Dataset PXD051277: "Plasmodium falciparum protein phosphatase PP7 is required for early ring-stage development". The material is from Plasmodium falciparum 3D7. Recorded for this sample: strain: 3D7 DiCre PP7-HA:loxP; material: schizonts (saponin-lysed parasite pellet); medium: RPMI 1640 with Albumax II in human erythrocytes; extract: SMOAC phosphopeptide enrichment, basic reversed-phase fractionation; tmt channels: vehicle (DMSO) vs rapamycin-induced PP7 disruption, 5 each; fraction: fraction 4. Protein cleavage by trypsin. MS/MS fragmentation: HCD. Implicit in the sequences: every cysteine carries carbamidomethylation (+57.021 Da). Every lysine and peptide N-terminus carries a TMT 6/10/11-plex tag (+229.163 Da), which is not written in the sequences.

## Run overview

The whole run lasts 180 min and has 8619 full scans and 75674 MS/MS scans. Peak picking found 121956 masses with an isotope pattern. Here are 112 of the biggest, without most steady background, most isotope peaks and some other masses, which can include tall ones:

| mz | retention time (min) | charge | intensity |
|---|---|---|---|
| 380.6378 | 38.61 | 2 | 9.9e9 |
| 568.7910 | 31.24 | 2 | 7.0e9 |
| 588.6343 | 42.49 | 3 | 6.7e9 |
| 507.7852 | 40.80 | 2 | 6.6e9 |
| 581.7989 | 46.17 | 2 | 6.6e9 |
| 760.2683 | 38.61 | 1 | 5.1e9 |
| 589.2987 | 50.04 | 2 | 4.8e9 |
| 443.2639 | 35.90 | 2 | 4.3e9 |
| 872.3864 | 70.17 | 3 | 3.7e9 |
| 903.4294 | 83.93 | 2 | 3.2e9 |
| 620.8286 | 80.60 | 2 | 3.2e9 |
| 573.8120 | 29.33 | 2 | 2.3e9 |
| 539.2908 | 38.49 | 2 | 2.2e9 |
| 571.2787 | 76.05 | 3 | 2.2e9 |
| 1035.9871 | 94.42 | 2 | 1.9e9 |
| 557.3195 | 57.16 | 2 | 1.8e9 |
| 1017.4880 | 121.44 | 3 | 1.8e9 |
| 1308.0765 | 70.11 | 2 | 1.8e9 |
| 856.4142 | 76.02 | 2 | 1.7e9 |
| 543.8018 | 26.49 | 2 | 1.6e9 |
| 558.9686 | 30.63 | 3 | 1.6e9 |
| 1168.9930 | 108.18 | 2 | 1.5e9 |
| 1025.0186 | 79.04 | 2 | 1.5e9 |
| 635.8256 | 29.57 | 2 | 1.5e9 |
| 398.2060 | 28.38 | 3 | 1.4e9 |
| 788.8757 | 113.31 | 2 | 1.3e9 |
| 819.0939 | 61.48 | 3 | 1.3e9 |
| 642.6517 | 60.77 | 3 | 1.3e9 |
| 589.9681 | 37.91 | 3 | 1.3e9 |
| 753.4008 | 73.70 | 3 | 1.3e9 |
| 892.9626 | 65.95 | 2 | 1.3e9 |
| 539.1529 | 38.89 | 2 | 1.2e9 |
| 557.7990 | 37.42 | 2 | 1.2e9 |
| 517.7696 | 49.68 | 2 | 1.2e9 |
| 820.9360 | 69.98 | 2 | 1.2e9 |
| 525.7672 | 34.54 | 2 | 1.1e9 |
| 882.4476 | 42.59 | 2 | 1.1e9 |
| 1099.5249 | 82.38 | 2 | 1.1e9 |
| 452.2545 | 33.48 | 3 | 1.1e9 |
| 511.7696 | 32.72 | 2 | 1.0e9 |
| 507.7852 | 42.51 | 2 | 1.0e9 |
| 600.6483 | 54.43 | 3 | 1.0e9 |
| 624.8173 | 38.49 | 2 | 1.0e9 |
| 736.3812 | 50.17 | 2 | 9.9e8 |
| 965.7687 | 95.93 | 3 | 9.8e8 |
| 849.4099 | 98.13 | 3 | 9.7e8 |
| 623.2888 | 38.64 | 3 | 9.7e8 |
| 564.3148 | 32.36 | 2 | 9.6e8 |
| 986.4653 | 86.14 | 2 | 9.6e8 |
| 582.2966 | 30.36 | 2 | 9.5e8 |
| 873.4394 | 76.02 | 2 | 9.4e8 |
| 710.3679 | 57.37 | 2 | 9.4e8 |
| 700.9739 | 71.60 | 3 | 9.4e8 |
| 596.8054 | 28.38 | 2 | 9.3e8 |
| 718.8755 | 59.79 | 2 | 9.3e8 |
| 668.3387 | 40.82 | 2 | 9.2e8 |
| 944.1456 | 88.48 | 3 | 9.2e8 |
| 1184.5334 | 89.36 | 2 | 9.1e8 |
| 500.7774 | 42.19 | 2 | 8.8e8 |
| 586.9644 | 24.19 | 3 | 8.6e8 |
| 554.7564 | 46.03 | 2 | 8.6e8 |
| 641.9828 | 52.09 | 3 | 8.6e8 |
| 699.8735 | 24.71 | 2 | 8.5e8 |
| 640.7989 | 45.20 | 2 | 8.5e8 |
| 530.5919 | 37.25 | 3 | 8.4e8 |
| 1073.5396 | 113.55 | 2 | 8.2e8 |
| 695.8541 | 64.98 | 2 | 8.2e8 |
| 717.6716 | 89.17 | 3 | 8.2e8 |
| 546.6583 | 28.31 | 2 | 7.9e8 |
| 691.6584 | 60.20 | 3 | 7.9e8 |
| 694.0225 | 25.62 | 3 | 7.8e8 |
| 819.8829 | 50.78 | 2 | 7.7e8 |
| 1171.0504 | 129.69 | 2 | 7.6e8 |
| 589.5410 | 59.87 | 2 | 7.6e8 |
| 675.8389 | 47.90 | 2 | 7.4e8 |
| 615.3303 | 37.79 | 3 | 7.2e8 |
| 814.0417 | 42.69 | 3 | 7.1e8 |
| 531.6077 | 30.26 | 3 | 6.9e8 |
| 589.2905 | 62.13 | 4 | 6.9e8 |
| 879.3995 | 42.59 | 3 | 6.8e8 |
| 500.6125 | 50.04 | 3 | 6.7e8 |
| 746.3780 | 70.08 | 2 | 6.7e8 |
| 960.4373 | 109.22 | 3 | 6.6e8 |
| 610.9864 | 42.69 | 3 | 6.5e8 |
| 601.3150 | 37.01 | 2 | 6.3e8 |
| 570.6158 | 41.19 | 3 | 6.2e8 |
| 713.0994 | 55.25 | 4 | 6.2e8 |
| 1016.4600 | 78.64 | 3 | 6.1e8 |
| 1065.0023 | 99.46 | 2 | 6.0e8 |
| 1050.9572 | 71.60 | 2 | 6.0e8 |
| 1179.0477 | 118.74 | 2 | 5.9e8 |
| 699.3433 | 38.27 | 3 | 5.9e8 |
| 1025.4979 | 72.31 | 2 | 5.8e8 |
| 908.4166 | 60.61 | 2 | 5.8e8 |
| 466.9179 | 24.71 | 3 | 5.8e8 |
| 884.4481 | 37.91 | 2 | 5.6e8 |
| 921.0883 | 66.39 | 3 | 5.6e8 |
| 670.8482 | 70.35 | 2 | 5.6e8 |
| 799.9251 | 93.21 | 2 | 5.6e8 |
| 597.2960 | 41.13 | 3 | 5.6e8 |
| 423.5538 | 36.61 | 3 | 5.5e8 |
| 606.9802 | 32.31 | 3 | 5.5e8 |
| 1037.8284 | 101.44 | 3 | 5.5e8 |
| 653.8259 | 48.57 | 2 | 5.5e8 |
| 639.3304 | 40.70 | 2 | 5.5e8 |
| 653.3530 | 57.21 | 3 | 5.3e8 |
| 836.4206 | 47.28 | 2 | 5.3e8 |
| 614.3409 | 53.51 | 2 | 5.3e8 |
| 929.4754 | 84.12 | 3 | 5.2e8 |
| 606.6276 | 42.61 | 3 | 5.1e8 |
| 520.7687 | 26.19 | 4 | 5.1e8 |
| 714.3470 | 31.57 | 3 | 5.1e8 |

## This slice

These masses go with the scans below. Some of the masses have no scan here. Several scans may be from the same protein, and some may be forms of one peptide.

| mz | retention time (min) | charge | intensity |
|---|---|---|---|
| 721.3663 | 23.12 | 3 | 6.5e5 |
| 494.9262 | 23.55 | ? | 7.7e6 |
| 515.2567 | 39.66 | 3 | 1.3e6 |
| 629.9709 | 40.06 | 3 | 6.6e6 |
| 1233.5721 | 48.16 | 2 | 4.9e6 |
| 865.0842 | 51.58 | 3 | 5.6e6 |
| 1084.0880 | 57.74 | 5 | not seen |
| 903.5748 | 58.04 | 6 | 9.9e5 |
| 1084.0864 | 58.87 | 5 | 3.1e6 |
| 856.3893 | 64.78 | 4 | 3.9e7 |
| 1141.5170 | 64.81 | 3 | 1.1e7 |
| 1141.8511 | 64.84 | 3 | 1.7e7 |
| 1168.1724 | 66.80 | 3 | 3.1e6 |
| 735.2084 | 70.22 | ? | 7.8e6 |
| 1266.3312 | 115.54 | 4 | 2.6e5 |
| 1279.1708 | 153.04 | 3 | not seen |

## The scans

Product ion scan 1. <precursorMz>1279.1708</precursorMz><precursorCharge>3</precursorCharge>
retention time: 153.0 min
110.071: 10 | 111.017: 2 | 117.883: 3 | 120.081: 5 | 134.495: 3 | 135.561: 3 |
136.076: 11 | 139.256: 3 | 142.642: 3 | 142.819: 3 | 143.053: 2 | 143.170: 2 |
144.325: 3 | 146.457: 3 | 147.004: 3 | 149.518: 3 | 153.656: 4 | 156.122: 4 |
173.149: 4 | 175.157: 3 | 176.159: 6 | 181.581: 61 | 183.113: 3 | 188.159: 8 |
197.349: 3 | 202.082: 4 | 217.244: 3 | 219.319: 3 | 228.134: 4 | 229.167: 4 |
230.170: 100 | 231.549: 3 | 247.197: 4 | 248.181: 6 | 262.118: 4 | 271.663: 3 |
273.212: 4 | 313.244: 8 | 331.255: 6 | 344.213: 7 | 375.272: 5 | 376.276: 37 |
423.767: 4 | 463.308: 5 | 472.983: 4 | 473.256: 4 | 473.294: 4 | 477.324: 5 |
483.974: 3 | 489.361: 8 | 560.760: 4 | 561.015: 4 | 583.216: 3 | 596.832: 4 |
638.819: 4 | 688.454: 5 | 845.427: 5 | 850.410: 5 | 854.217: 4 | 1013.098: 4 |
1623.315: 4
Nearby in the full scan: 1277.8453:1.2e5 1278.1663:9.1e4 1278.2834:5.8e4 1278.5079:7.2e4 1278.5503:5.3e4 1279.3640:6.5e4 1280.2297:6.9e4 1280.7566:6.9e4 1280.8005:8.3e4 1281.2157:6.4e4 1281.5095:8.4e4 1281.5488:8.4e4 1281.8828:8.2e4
What each peak is: none made
Suggested sequence: no confident match

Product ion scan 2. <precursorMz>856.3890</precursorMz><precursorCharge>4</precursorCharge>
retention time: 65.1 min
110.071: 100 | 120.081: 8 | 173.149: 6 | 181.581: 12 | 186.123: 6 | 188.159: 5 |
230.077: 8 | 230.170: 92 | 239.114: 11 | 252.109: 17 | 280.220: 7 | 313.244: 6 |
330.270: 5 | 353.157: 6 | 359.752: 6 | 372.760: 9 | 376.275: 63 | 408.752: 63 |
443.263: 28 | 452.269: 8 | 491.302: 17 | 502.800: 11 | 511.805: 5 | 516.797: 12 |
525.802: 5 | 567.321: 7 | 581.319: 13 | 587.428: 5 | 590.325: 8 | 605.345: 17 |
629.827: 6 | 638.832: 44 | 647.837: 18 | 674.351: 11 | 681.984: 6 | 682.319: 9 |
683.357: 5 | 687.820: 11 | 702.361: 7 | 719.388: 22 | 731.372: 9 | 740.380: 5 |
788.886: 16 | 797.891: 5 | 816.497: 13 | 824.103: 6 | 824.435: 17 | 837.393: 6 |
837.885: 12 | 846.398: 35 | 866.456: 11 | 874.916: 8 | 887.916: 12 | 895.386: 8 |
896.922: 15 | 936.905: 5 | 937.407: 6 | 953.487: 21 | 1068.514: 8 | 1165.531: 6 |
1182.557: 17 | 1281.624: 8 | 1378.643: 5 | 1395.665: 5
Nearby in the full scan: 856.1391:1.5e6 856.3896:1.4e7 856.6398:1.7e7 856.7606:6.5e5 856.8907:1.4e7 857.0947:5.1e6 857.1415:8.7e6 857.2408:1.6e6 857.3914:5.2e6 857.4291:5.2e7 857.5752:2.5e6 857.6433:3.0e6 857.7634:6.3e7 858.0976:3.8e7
What each peak is:
y1	376.275
y2	491.302
y3	605.345
y4	719.388
y5	866.456
y6	953.487
y7	1068.514
y8	1182.557
y9	1281.624
y10	1395.665
b1	587.428
b3	816.497
b3(2+)	408.752
b7(2+)	687.820
b11(2+)	895.386
y4-17	702.361
y8-17	1165.531
y10-17	1378.643
b4-98(2+)	443.263
b5-98(2+)	516.797
b6-98(2+)	581.319
b7-98(2+)	638.832
b8-98(2+)	674.351
b9-98(2+)	731.372
b10-98(2+)	788.886
b11-98(2+)	846.398
b12-98(2+)	896.922
b12-18(2+)	936.905
internal-ND	230.077
internal-TH	239.114
internal-HN	252.109
internal-THN	353.157
imm(H)	110.071
imm(F)	120.081
intact tag	230.170
b12-18(2+) 13C	937.407
Suggested sequence: KNDS[Phospho]FEDANDDTHNVNDSFNNDK
Match probability: 0.99

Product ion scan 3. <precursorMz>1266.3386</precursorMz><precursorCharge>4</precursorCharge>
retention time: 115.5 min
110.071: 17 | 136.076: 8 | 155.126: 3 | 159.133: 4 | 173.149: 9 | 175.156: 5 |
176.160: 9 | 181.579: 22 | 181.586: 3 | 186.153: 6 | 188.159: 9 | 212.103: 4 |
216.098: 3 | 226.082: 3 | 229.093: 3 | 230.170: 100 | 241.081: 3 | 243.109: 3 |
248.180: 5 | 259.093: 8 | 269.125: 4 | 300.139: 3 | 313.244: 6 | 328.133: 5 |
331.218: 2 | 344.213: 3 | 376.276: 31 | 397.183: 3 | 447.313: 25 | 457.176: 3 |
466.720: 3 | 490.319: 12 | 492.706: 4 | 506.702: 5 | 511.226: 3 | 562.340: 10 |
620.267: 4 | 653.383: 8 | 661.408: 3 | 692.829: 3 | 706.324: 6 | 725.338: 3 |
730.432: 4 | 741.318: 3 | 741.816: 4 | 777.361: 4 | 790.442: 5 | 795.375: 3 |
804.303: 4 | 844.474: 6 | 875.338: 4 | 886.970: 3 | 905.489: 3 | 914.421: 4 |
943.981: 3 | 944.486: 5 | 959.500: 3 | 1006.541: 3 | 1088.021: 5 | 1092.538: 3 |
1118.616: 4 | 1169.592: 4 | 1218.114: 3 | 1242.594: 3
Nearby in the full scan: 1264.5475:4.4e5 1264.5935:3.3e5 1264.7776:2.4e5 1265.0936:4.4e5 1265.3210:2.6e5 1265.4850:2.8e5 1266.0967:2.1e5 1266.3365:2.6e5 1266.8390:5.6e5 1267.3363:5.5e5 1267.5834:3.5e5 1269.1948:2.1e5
What each peak is:
y1	376.276
y2	490.319
y3	653.383
y4	790.442
y7	1118.616
b4	804.303
b5	875.338
b6(2+)	506.702
b8(2+)	620.267
b11(2+)	741.318
b4-98	706.324
b5-98	777.361
b6-98	914.421
internal-NAG	243.109
internal-PNG	269.125
internal-PNGQ	397.183
internal-PNGQN	511.226
imm(H)	110.071
imm(Y)	136.076
intact tag	230.170
b11(2+) 13C	741.816
Suggested sequence: S[Phospho]YEDAHLNAGNIIYTNNEYPNGQNIEEDDDLLLTNHYNK
Match probability: 0.85

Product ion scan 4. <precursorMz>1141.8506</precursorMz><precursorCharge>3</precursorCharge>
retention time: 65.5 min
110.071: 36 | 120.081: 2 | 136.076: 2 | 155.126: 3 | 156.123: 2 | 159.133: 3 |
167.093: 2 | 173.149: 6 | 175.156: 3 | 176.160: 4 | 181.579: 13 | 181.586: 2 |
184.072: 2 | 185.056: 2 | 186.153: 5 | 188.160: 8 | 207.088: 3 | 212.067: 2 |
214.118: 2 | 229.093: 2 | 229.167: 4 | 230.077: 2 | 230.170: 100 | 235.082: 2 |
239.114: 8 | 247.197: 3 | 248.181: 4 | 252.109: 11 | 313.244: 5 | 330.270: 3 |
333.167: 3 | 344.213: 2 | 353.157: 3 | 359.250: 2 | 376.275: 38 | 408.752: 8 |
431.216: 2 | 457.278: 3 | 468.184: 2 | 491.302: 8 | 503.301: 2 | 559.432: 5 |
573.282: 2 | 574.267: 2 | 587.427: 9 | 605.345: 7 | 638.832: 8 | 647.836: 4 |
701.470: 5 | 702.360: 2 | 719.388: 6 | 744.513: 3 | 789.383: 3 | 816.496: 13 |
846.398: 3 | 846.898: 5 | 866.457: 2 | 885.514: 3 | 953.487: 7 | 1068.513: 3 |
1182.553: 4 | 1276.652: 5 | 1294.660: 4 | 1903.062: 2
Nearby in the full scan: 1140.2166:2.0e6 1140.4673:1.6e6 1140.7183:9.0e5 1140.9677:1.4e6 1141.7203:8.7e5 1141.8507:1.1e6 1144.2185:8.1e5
What each peak is:
y1	376.275
y2	491.302
y3	605.345
y4	719.388
y5	866.457
y6	953.487
y7	1068.513
y8	1182.553
b1	587.427
b2	701.470
b3	816.496
b3(2+)	408.752
y1-17	359.250
y4-17	702.360
b4-98	885.514
b7-98	1276.652
b7-98(2+)	638.832
b11-98(2+)	846.398
a1	559.432
internal-NV	214.118
internal-NN	229.093
internal-ND	230.077
internal-TH	239.114
internal-HN	252.109
internal-THN	353.157
internal-DTHN	468.184
imm(H)	110.071
imm(F)	120.081
intact tag	230.170
b11-98(2+) 13C	846.898
Suggested sequence: KNDS[Phospho]FEDANDDTHNVNDSFNNDK via the M+1 peak
Match probability: 0.85
Runners-up: KNDSFEDANDDT[Phospho]HNVNDSFNNDK via the M+1 peak (prob. 0.15)

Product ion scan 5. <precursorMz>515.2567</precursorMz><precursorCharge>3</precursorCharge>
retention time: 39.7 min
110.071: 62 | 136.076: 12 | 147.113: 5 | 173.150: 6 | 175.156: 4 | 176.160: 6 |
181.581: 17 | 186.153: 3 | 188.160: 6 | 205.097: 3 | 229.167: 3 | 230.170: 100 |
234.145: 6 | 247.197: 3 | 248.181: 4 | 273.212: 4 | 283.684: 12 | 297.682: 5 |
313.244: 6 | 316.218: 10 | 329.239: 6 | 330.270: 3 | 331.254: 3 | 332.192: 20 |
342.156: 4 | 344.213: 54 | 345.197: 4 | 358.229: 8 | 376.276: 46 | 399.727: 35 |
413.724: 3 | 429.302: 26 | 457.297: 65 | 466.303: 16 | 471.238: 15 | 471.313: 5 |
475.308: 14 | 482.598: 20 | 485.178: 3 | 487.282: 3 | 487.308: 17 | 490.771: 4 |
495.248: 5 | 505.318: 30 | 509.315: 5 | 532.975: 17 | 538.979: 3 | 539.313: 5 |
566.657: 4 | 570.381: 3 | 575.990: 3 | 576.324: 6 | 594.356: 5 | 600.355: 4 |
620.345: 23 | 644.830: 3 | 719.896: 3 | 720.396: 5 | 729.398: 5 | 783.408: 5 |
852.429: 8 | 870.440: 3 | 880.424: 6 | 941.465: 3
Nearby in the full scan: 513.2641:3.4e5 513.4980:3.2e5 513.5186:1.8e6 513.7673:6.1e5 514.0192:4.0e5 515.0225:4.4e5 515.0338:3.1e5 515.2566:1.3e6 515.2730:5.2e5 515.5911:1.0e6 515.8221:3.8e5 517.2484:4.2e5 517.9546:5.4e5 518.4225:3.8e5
What each peak is:
y1	376.276
y2	505.318
y3	620.345
y4	783.408
b1	344.213
b2	457.297
b3	594.356
b3(2+)	297.682
y2-18	487.308
y5-98	852.429
y6-98(2+)	495.248
b4-98(2+)	332.192
b5-98(2+)	413.724
b6-98	941.465
b6-98(2+)	471.238
a1	316.218
a2	429.302
parent-98(3+)	482.598
imm(H)	110.071
imm(Y)	136.076
intact tag	230.170
Suggested sequence: NIHS[Phospho]YDEK
Match probability: 0.99

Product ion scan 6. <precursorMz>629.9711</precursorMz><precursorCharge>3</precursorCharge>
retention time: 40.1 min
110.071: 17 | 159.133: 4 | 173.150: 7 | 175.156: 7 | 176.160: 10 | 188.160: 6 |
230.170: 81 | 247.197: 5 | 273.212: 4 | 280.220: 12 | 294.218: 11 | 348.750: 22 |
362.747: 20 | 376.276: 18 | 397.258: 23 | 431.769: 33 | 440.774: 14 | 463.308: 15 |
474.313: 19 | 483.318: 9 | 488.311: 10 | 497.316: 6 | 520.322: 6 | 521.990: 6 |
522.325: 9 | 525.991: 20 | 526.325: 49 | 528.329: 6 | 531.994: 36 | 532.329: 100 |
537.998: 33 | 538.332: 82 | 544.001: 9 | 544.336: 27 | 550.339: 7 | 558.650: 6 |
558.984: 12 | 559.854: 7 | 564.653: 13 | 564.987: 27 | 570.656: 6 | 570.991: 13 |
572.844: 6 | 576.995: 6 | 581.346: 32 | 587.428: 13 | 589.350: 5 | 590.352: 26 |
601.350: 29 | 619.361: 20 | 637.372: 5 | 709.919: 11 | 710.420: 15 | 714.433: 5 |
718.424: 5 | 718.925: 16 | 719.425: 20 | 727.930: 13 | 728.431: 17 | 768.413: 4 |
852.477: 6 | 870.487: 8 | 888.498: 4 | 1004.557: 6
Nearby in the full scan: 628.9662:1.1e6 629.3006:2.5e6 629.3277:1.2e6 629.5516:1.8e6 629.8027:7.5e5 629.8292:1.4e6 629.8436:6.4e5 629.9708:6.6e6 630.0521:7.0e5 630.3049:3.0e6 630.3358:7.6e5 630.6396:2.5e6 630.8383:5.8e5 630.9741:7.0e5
What each peak is:
y1	376.276
y2	463.308
b1	587.428
b1(2+)	294.218
b2(2+)	362.747
y3-98	532.329
b3-98(2+)	397.258
b4-98(2+)	440.774
b5-98(2+)	497.316
imm(H)	110.071
intact tag	230.170
Suggested sequence: KHS[Phospho]SIS[Phospho]S[Phospho]SK
Match probability: 0.50
Runners-up: KHS[Phospho]S[Phospho]IS[Phospho]SSK (prob. 0.40); KHS[Phospho]S[Phospho]ISS[Phospho]SK (prob. 0.05)

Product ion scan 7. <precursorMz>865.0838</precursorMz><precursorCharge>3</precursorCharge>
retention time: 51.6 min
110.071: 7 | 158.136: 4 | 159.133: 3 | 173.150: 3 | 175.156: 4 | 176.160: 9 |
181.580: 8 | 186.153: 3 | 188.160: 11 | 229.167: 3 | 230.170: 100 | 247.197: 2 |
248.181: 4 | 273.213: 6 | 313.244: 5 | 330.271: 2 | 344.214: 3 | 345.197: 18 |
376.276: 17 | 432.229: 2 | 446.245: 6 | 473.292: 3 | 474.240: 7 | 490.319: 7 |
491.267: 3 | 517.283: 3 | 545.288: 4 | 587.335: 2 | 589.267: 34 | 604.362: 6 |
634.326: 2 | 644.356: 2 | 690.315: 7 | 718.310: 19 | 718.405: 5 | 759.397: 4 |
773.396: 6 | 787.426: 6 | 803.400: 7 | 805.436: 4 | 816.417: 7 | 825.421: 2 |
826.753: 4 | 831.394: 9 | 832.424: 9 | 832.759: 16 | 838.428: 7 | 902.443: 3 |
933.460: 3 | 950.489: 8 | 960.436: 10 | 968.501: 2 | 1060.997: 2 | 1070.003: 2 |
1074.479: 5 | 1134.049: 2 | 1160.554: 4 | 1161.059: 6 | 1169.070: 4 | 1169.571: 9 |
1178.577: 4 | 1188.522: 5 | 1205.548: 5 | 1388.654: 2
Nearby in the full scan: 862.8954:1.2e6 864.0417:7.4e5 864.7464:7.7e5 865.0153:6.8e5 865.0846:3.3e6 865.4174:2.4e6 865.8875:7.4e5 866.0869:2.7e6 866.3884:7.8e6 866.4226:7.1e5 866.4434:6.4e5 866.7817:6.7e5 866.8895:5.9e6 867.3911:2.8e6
What each peak is:
y1	376.276
y2	490.319
y3	604.362
y4	718.405
b1	345.197
b2	474.240
b3	589.267
b4	718.310
b5	831.394
b6	960.436
b7	1074.479
b8	1188.522
b9(2+)	773.396
y2-17	473.292
y3-17	587.335
y5-98	787.426
y6-98	950.489
a2	446.245
a4	690.315
a5	803.400
parent-98(3+)	832.424
intact tag	230.170
parent-98(3+) 13C	832.759
Suggested sequence: DEDELENNKYS[Phospho]NNNK
Match probability: 0.90
Runners-up: DEDELENNKY[Phospho]SNNNK (prob. 0.05)

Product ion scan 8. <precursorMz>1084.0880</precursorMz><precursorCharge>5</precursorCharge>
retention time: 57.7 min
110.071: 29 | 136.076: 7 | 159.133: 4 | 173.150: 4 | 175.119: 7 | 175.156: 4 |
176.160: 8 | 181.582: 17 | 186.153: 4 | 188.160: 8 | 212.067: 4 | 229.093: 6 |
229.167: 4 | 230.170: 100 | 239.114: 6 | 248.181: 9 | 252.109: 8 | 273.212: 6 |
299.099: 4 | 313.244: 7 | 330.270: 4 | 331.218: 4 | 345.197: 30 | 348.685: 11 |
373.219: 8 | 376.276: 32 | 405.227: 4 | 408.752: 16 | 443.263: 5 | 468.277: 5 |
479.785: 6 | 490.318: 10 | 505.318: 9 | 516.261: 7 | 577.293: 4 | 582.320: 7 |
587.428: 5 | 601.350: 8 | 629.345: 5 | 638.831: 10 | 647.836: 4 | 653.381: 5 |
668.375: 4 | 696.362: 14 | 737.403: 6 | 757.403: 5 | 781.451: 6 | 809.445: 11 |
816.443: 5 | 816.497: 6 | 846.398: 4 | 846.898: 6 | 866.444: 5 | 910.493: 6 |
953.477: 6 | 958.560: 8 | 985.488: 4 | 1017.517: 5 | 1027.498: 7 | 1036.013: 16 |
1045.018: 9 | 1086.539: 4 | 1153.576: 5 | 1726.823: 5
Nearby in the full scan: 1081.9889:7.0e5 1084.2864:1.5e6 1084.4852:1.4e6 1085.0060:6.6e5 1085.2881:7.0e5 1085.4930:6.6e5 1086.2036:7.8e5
What each peak is:
y1	175.119
y3	373.219
y6	958.560
y6(2+)	479.785
b1	587.428
b3	816.497
b3(2+)	408.752
b4-98(2+)	443.263
b7-98(2+)	638.831
b11-98(2+)	846.398
imm(H)	110.071
intact tag	230.170
b11-98(2+) 13C	846.898
Suggested sequence: KNDS[Phospho]FEDANDDTHNVNDS[Phospho]FNNDKAENDNTNTDNNKPTR
Match probability: 0.20
Runners-up: KNDS[Phospho]FEDANDDTHNVNDSFNNDKAENDNTNT[Phospho]DNNKPTR (prob. 0.15); KNDS[Phospho]FEDANDDTHNVNDSFNNDKAENDNT[Phospho]NTDNNKPTR (prob. 0.15); KNDS[Phospho]FEDANDDT[Phospho]HNVNDSFNNDKAENDNTNTDNNKPTR (prob. 0.10)

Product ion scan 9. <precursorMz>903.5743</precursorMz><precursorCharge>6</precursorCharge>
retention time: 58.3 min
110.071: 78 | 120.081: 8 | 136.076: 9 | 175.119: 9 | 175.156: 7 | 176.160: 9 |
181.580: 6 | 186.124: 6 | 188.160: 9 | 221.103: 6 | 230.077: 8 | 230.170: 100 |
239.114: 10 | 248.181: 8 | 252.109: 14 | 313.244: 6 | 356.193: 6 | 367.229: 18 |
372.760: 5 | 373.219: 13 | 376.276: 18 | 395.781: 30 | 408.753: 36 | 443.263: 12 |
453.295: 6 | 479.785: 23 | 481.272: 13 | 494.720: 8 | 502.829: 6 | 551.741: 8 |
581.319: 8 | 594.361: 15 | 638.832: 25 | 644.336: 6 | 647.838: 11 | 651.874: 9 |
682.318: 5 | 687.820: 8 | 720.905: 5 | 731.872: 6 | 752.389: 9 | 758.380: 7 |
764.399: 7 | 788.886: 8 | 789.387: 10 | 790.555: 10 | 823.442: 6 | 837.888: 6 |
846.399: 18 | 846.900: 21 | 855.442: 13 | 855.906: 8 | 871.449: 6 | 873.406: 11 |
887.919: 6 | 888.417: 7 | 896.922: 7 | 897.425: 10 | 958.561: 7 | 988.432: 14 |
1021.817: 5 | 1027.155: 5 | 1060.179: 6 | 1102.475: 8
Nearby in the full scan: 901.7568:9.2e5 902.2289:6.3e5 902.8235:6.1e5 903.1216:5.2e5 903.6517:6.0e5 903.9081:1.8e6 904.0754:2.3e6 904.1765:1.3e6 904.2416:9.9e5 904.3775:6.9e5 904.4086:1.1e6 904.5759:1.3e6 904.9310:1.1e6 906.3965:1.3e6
What each peak is:
y1	175.119
y3	373.219
y6	958.561
y6(2+)	479.785
y11(2+)	752.389
b3(2+)	408.753
b7(2+)	687.820
y3-17	356.193
b4-98(2+)	443.263
b6-98(2+)	581.319
b7-98(2+)	638.832
b10-98(2+)	788.886
b11-98(2+)	846.399
b12-98(2+)	896.922
imm(H)	110.071
imm(F)	120.081
intact tag	230.170
b10-98(2+) 13C	789.387
b11-98(2+) 13C	846.900
b12-98(2+) 13C	897.425
Suggested sequence: KNDS[Phospho]FEDANDDTHNVNDS[Phospho]FNNDKAENDNTNTDNNKPTR
Match probability: 0.55
Runners-up: KNDS[Phospho]FEDANDDTHNVNDSFNNDKAENDNTNT[Phospho]DNNKPTR (prob. 0.15); KNDS[Phospho]FEDANDDTHNVNDSFNNDKAENDNT[Phospho]NTDNNKPTR (prob. 0.15)

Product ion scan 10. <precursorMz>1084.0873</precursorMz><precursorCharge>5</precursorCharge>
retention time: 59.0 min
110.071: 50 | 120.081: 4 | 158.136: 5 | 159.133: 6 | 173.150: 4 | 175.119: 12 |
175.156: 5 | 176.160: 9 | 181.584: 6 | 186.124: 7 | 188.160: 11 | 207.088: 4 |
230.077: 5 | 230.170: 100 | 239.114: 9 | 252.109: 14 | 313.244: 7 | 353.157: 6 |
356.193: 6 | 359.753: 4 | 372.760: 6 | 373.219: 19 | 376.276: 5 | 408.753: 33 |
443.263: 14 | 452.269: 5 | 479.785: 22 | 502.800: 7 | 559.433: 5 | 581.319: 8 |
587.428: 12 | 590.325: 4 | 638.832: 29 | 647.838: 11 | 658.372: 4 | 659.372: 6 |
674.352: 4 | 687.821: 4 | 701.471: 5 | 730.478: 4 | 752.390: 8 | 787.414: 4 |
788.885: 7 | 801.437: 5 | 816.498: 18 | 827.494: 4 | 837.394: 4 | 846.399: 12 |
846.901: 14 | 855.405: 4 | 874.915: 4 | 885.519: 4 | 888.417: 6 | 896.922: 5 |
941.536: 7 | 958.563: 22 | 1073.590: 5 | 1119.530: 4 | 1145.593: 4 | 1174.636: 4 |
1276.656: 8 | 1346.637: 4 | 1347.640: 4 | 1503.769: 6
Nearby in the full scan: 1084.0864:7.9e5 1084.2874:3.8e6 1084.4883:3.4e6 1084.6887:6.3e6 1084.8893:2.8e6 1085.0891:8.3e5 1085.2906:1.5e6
Relative to scan 2, this peptide measures about 1993.87 Da heavier. Shared peaks include that scan's b1, b3, b3(2+) and b7(2+).
What each peak is:
y1	175.119
y3	373.219
y4	730.478
y6	958.563
y6(2+)	479.785
y7	1073.590
y8	1174.636
y11	1503.769
y11(2+)	752.390
y16(2+)	1145.593
b1	587.428
b2	701.471
b3	816.498
b3(2+)	408.753
b7(2+)	687.821
y3-17	356.193
y5-17	827.494
y6-17	941.536
b4-98	885.519
b4-98(2+)	443.263
b6-98(2+)	581.319
b7-98	1276.656
b7-98(2+)	638.832
b8-98(2+)	674.352
b10-98(2+)	788.885
b11-98(2+)	846.399
b12-98(2+)	896.922
a1	559.433
internal-ND	230.077
internal-TH	239.114
internal-HN	252.109
internal-THN	353.157
internal-NDKA	658.372
imm(H)	110.071
imm(F)	120.081
intact tag	230.170
b11-98(2+) 13C	846.901
Suggested sequence: KNDS[Phospho]FEDANDDTHNVNDS[Phospho]FNNDKAENDNTNTDNNKPTR
Match probability: 0.85

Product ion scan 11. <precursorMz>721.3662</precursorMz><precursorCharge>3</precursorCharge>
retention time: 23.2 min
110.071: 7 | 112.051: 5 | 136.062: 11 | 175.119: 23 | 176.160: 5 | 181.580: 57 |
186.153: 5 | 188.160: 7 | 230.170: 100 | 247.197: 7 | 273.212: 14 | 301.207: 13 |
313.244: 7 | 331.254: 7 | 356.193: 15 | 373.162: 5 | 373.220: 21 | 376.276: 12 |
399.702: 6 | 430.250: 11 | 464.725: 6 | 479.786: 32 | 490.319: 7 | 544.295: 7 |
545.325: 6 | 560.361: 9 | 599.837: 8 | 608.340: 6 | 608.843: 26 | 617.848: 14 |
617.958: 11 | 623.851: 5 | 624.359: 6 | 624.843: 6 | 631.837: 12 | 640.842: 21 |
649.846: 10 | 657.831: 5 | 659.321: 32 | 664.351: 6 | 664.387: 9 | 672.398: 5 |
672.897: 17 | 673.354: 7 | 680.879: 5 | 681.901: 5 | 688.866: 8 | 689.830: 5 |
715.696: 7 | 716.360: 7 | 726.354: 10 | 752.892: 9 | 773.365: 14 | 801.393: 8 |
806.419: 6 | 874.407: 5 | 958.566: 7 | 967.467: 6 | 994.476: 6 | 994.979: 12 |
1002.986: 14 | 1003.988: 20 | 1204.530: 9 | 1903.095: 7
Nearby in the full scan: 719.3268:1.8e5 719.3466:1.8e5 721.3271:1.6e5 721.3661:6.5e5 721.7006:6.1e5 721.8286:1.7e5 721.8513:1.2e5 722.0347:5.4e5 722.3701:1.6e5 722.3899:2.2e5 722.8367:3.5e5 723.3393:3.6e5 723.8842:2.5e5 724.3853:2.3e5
Relative to scan 10, the neutral mass is about 3254.32 Da lighter. The peaks in common include scan 10's y1, y3, y6 and y6(2+).
What each peak is:
y1	175.119
y3	373.220
y6	958.566
y6(2+)	479.786
b1	301.207
b2	430.250
b3	544.295
b4	659.321
b5	773.365
b6	874.407
b9	1204.530
y3-17	356.193
y12-17(2+)	801.393
a1	273.212
parent-17(3+)	715.696
intact tag	230.170
Suggested sequence: AENDNTNTDNNKPTR
Match probability: 0.99

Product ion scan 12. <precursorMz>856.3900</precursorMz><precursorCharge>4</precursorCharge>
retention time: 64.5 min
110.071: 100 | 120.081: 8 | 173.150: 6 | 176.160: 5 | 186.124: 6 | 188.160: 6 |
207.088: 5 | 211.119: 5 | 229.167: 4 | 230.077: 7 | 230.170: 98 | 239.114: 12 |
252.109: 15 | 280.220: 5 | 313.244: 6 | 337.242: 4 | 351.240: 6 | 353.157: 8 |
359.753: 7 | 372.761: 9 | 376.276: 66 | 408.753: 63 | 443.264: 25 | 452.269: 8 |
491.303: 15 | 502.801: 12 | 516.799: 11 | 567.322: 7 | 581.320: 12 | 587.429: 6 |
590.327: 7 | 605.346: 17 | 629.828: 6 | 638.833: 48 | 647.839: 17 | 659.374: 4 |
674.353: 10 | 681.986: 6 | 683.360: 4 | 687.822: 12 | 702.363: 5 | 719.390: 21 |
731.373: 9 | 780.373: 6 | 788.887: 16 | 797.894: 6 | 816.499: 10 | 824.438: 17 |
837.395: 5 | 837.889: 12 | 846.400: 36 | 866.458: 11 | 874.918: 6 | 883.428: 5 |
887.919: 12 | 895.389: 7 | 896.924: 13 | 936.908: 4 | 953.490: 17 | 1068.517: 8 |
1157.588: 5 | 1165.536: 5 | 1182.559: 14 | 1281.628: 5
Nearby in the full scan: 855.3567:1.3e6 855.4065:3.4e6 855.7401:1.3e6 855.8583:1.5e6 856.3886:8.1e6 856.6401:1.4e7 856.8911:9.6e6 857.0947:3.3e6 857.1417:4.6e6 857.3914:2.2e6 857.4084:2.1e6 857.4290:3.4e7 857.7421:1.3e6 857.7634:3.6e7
Same precursor as scan 2. Shared peaks include that scan's y2, y3, y4, y5, y6, y7, y8 and y9.
What each peak is:
y1	376.276
y2	491.303
y3	605.346
y4	719.390
y5	866.458
y6	953.490
y7	1068.517
y8	1182.559
y9	1281.628
b1	587.429
b2(2+)	351.240
b3	816.499
b3(2+)	408.753
b7(2+)	687.822
b11(2+)	895.389
y4-17	702.363
y8-17	1165.536
b4-98(2+)	443.264
b5-98(2+)	516.799
b6-98(2+)	581.320
b7-98(2+)	638.833
b8-98(2+)	674.353
b9-98(2+)	731.373
b10-98(2+)	788.887
b11-98(2+)	846.400
b12-98(2+)	896.924
b12-18(2+)	936.908
internal-TH-28	211.119
internal-ND	230.077
internal-TH	239.114
internal-HN	252.109
internal-THN	353.157
imm(H)	110.071
imm(F)	120.081
intact tag	230.170
Suggested sequence: KNDS[Phospho]FEDANDDTHNVNDSFNNDK
Match probability: 0.99

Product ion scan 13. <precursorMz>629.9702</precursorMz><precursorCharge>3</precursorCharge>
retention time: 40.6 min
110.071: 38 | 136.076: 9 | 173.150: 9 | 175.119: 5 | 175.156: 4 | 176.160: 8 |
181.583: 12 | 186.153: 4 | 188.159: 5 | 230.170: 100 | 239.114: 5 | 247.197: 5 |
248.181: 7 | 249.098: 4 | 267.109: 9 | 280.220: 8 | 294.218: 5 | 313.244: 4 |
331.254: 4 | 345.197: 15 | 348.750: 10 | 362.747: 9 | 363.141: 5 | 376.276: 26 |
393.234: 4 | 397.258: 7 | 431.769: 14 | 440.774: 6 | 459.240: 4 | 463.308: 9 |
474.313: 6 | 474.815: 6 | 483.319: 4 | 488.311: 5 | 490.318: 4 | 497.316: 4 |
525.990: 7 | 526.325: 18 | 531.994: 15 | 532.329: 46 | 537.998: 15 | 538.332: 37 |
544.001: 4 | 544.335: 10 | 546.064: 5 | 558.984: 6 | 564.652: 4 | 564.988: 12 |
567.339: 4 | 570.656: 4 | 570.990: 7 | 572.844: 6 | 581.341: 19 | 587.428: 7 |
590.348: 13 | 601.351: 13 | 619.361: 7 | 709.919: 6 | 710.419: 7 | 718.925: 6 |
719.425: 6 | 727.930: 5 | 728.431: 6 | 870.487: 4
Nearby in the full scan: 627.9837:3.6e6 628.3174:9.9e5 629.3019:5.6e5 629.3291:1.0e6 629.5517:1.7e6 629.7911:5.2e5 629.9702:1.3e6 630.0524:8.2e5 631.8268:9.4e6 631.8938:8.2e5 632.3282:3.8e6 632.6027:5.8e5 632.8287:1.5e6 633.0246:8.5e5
What each peak is:
y1	376.276
y2	463.308
b1	587.428
b1(2+)	294.218
b2(2+)	362.747
y3-98	532.329
b3-98(2+)	397.258
b4-98(2+)	440.774
b5-98(2+)	497.316
imm(H)	110.071
intact tag	230.170
Suggested sequence: KHS[Phospho]SIS[Phospho]S[Phospho]SK
Match probability: 0.75
Runners-up: KHS[Phospho]S[Phospho]ISS[Phospho]SK (prob. 0.15); KHS[Phospho]SIS[Phospho]SS[Phospho]K (prob. 0.05)

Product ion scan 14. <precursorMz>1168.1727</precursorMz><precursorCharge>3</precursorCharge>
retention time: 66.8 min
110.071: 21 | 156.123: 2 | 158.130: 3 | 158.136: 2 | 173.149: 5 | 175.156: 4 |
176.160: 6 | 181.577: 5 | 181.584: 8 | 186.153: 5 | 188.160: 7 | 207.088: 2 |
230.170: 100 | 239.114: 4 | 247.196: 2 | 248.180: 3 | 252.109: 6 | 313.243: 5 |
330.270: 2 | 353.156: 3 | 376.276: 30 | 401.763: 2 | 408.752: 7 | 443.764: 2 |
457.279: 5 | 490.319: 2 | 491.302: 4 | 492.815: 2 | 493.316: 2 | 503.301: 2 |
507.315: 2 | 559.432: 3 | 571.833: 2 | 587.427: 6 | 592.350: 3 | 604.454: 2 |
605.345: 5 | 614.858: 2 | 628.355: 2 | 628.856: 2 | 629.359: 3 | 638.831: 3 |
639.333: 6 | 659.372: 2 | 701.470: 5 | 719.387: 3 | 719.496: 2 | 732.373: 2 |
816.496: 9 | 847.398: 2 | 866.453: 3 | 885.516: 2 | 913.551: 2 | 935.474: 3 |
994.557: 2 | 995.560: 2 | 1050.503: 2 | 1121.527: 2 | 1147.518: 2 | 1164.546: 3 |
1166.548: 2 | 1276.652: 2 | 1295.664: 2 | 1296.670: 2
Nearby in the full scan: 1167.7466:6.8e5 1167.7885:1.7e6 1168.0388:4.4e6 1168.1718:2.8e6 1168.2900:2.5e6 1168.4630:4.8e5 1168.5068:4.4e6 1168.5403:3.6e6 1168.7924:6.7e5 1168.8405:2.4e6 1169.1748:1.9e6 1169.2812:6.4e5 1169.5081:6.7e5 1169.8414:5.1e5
Relative to scan 12, this peptide measures about 79.97 Da heavier. Recurring here: that scan's b1, b3, b3(2+), y1, y2, y3, y4 and y5.
What each peak is:
y1	376.276
y2	491.302
y3	605.345
y4	719.387
y5	866.453
b1	587.427
b2	701.470
b3	816.496
b3(2+)	408.752
y6-98	935.474
y7-98	1050.503
y8-98	1164.546
b4-98	885.516
b7-98	1276.652
b7-98(2+)	638.831
a1	559.432
internal-THN	353.156
imm(H)	110.071
intact tag	230.170
Suggested sequence: KNDS[Phospho]FEDANDDTHNVNDS[Phospho]FNNDK
Match probability: 0.95

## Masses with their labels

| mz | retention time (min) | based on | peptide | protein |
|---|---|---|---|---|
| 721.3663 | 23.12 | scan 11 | AENDNTNTDNNKPTR | GCalpha |
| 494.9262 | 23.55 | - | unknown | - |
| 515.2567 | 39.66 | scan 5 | NIHS[Phospho]YDEK | GCalpha |
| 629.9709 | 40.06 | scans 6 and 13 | KHS[Phospho]SIS[Phospho]S[Phospho]SK (site uncertain) | GCalpha |
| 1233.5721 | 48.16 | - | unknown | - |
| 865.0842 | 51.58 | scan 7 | DEDELENNKYS[Phospho]NNNK (site uncertain) | GCalpha |
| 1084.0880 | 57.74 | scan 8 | KNDS[Phospho]FEDANDDTHNVNDS[Phospho]FNNDKAENDNTNTDNNKPTR (only a guess) | GCalpha, if the peptide is right |
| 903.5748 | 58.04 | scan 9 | KNDS[Phospho]FEDANDDTHNVNDS[Phospho]FNNDKAENDNTNTDNNKPTR (site uncertain) | GCalpha |
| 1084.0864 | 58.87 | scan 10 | KNDS[Phospho]FEDANDDTHNVNDS[Phospho]FNNDKAENDNTNTDNNKPTR | GCalpha |
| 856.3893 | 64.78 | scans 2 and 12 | KNDS[Phospho]FEDANDDTHNVNDSFNNDK | GCalpha |
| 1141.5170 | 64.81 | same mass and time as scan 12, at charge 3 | KNDS[Phospho]FEDANDDTHNVNDSFNNDK | GCalpha |
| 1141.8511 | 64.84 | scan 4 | KNDS[Phospho]FEDANDDTHNVNDSFNNDK via the M+1 peak (site uncertain) | GCalpha |
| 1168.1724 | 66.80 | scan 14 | KNDS[Phospho]FEDANDDTHNVNDS[Phospho]FNNDK | GCalpha |
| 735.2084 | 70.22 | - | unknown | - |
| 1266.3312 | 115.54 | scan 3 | S[Phospho]YEDAHLNAGNIIYTNNEYPNGQNIEEDDDLLLTNHYNK | GCalpha |
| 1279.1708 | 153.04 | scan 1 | unknown | - |

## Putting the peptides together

- Scans 2, 3, 4, 5, 6, 7, 9, 10, 11, 12, 13 and 14: 7 peptides of Guanylate cyclase alpha (GCalpha, Q8IHY1). These scans cover residues 3076-3090, 3195-3232, 3520-3558 and 4191-4207 of its 4226 residues. Scan 8 may belong here too.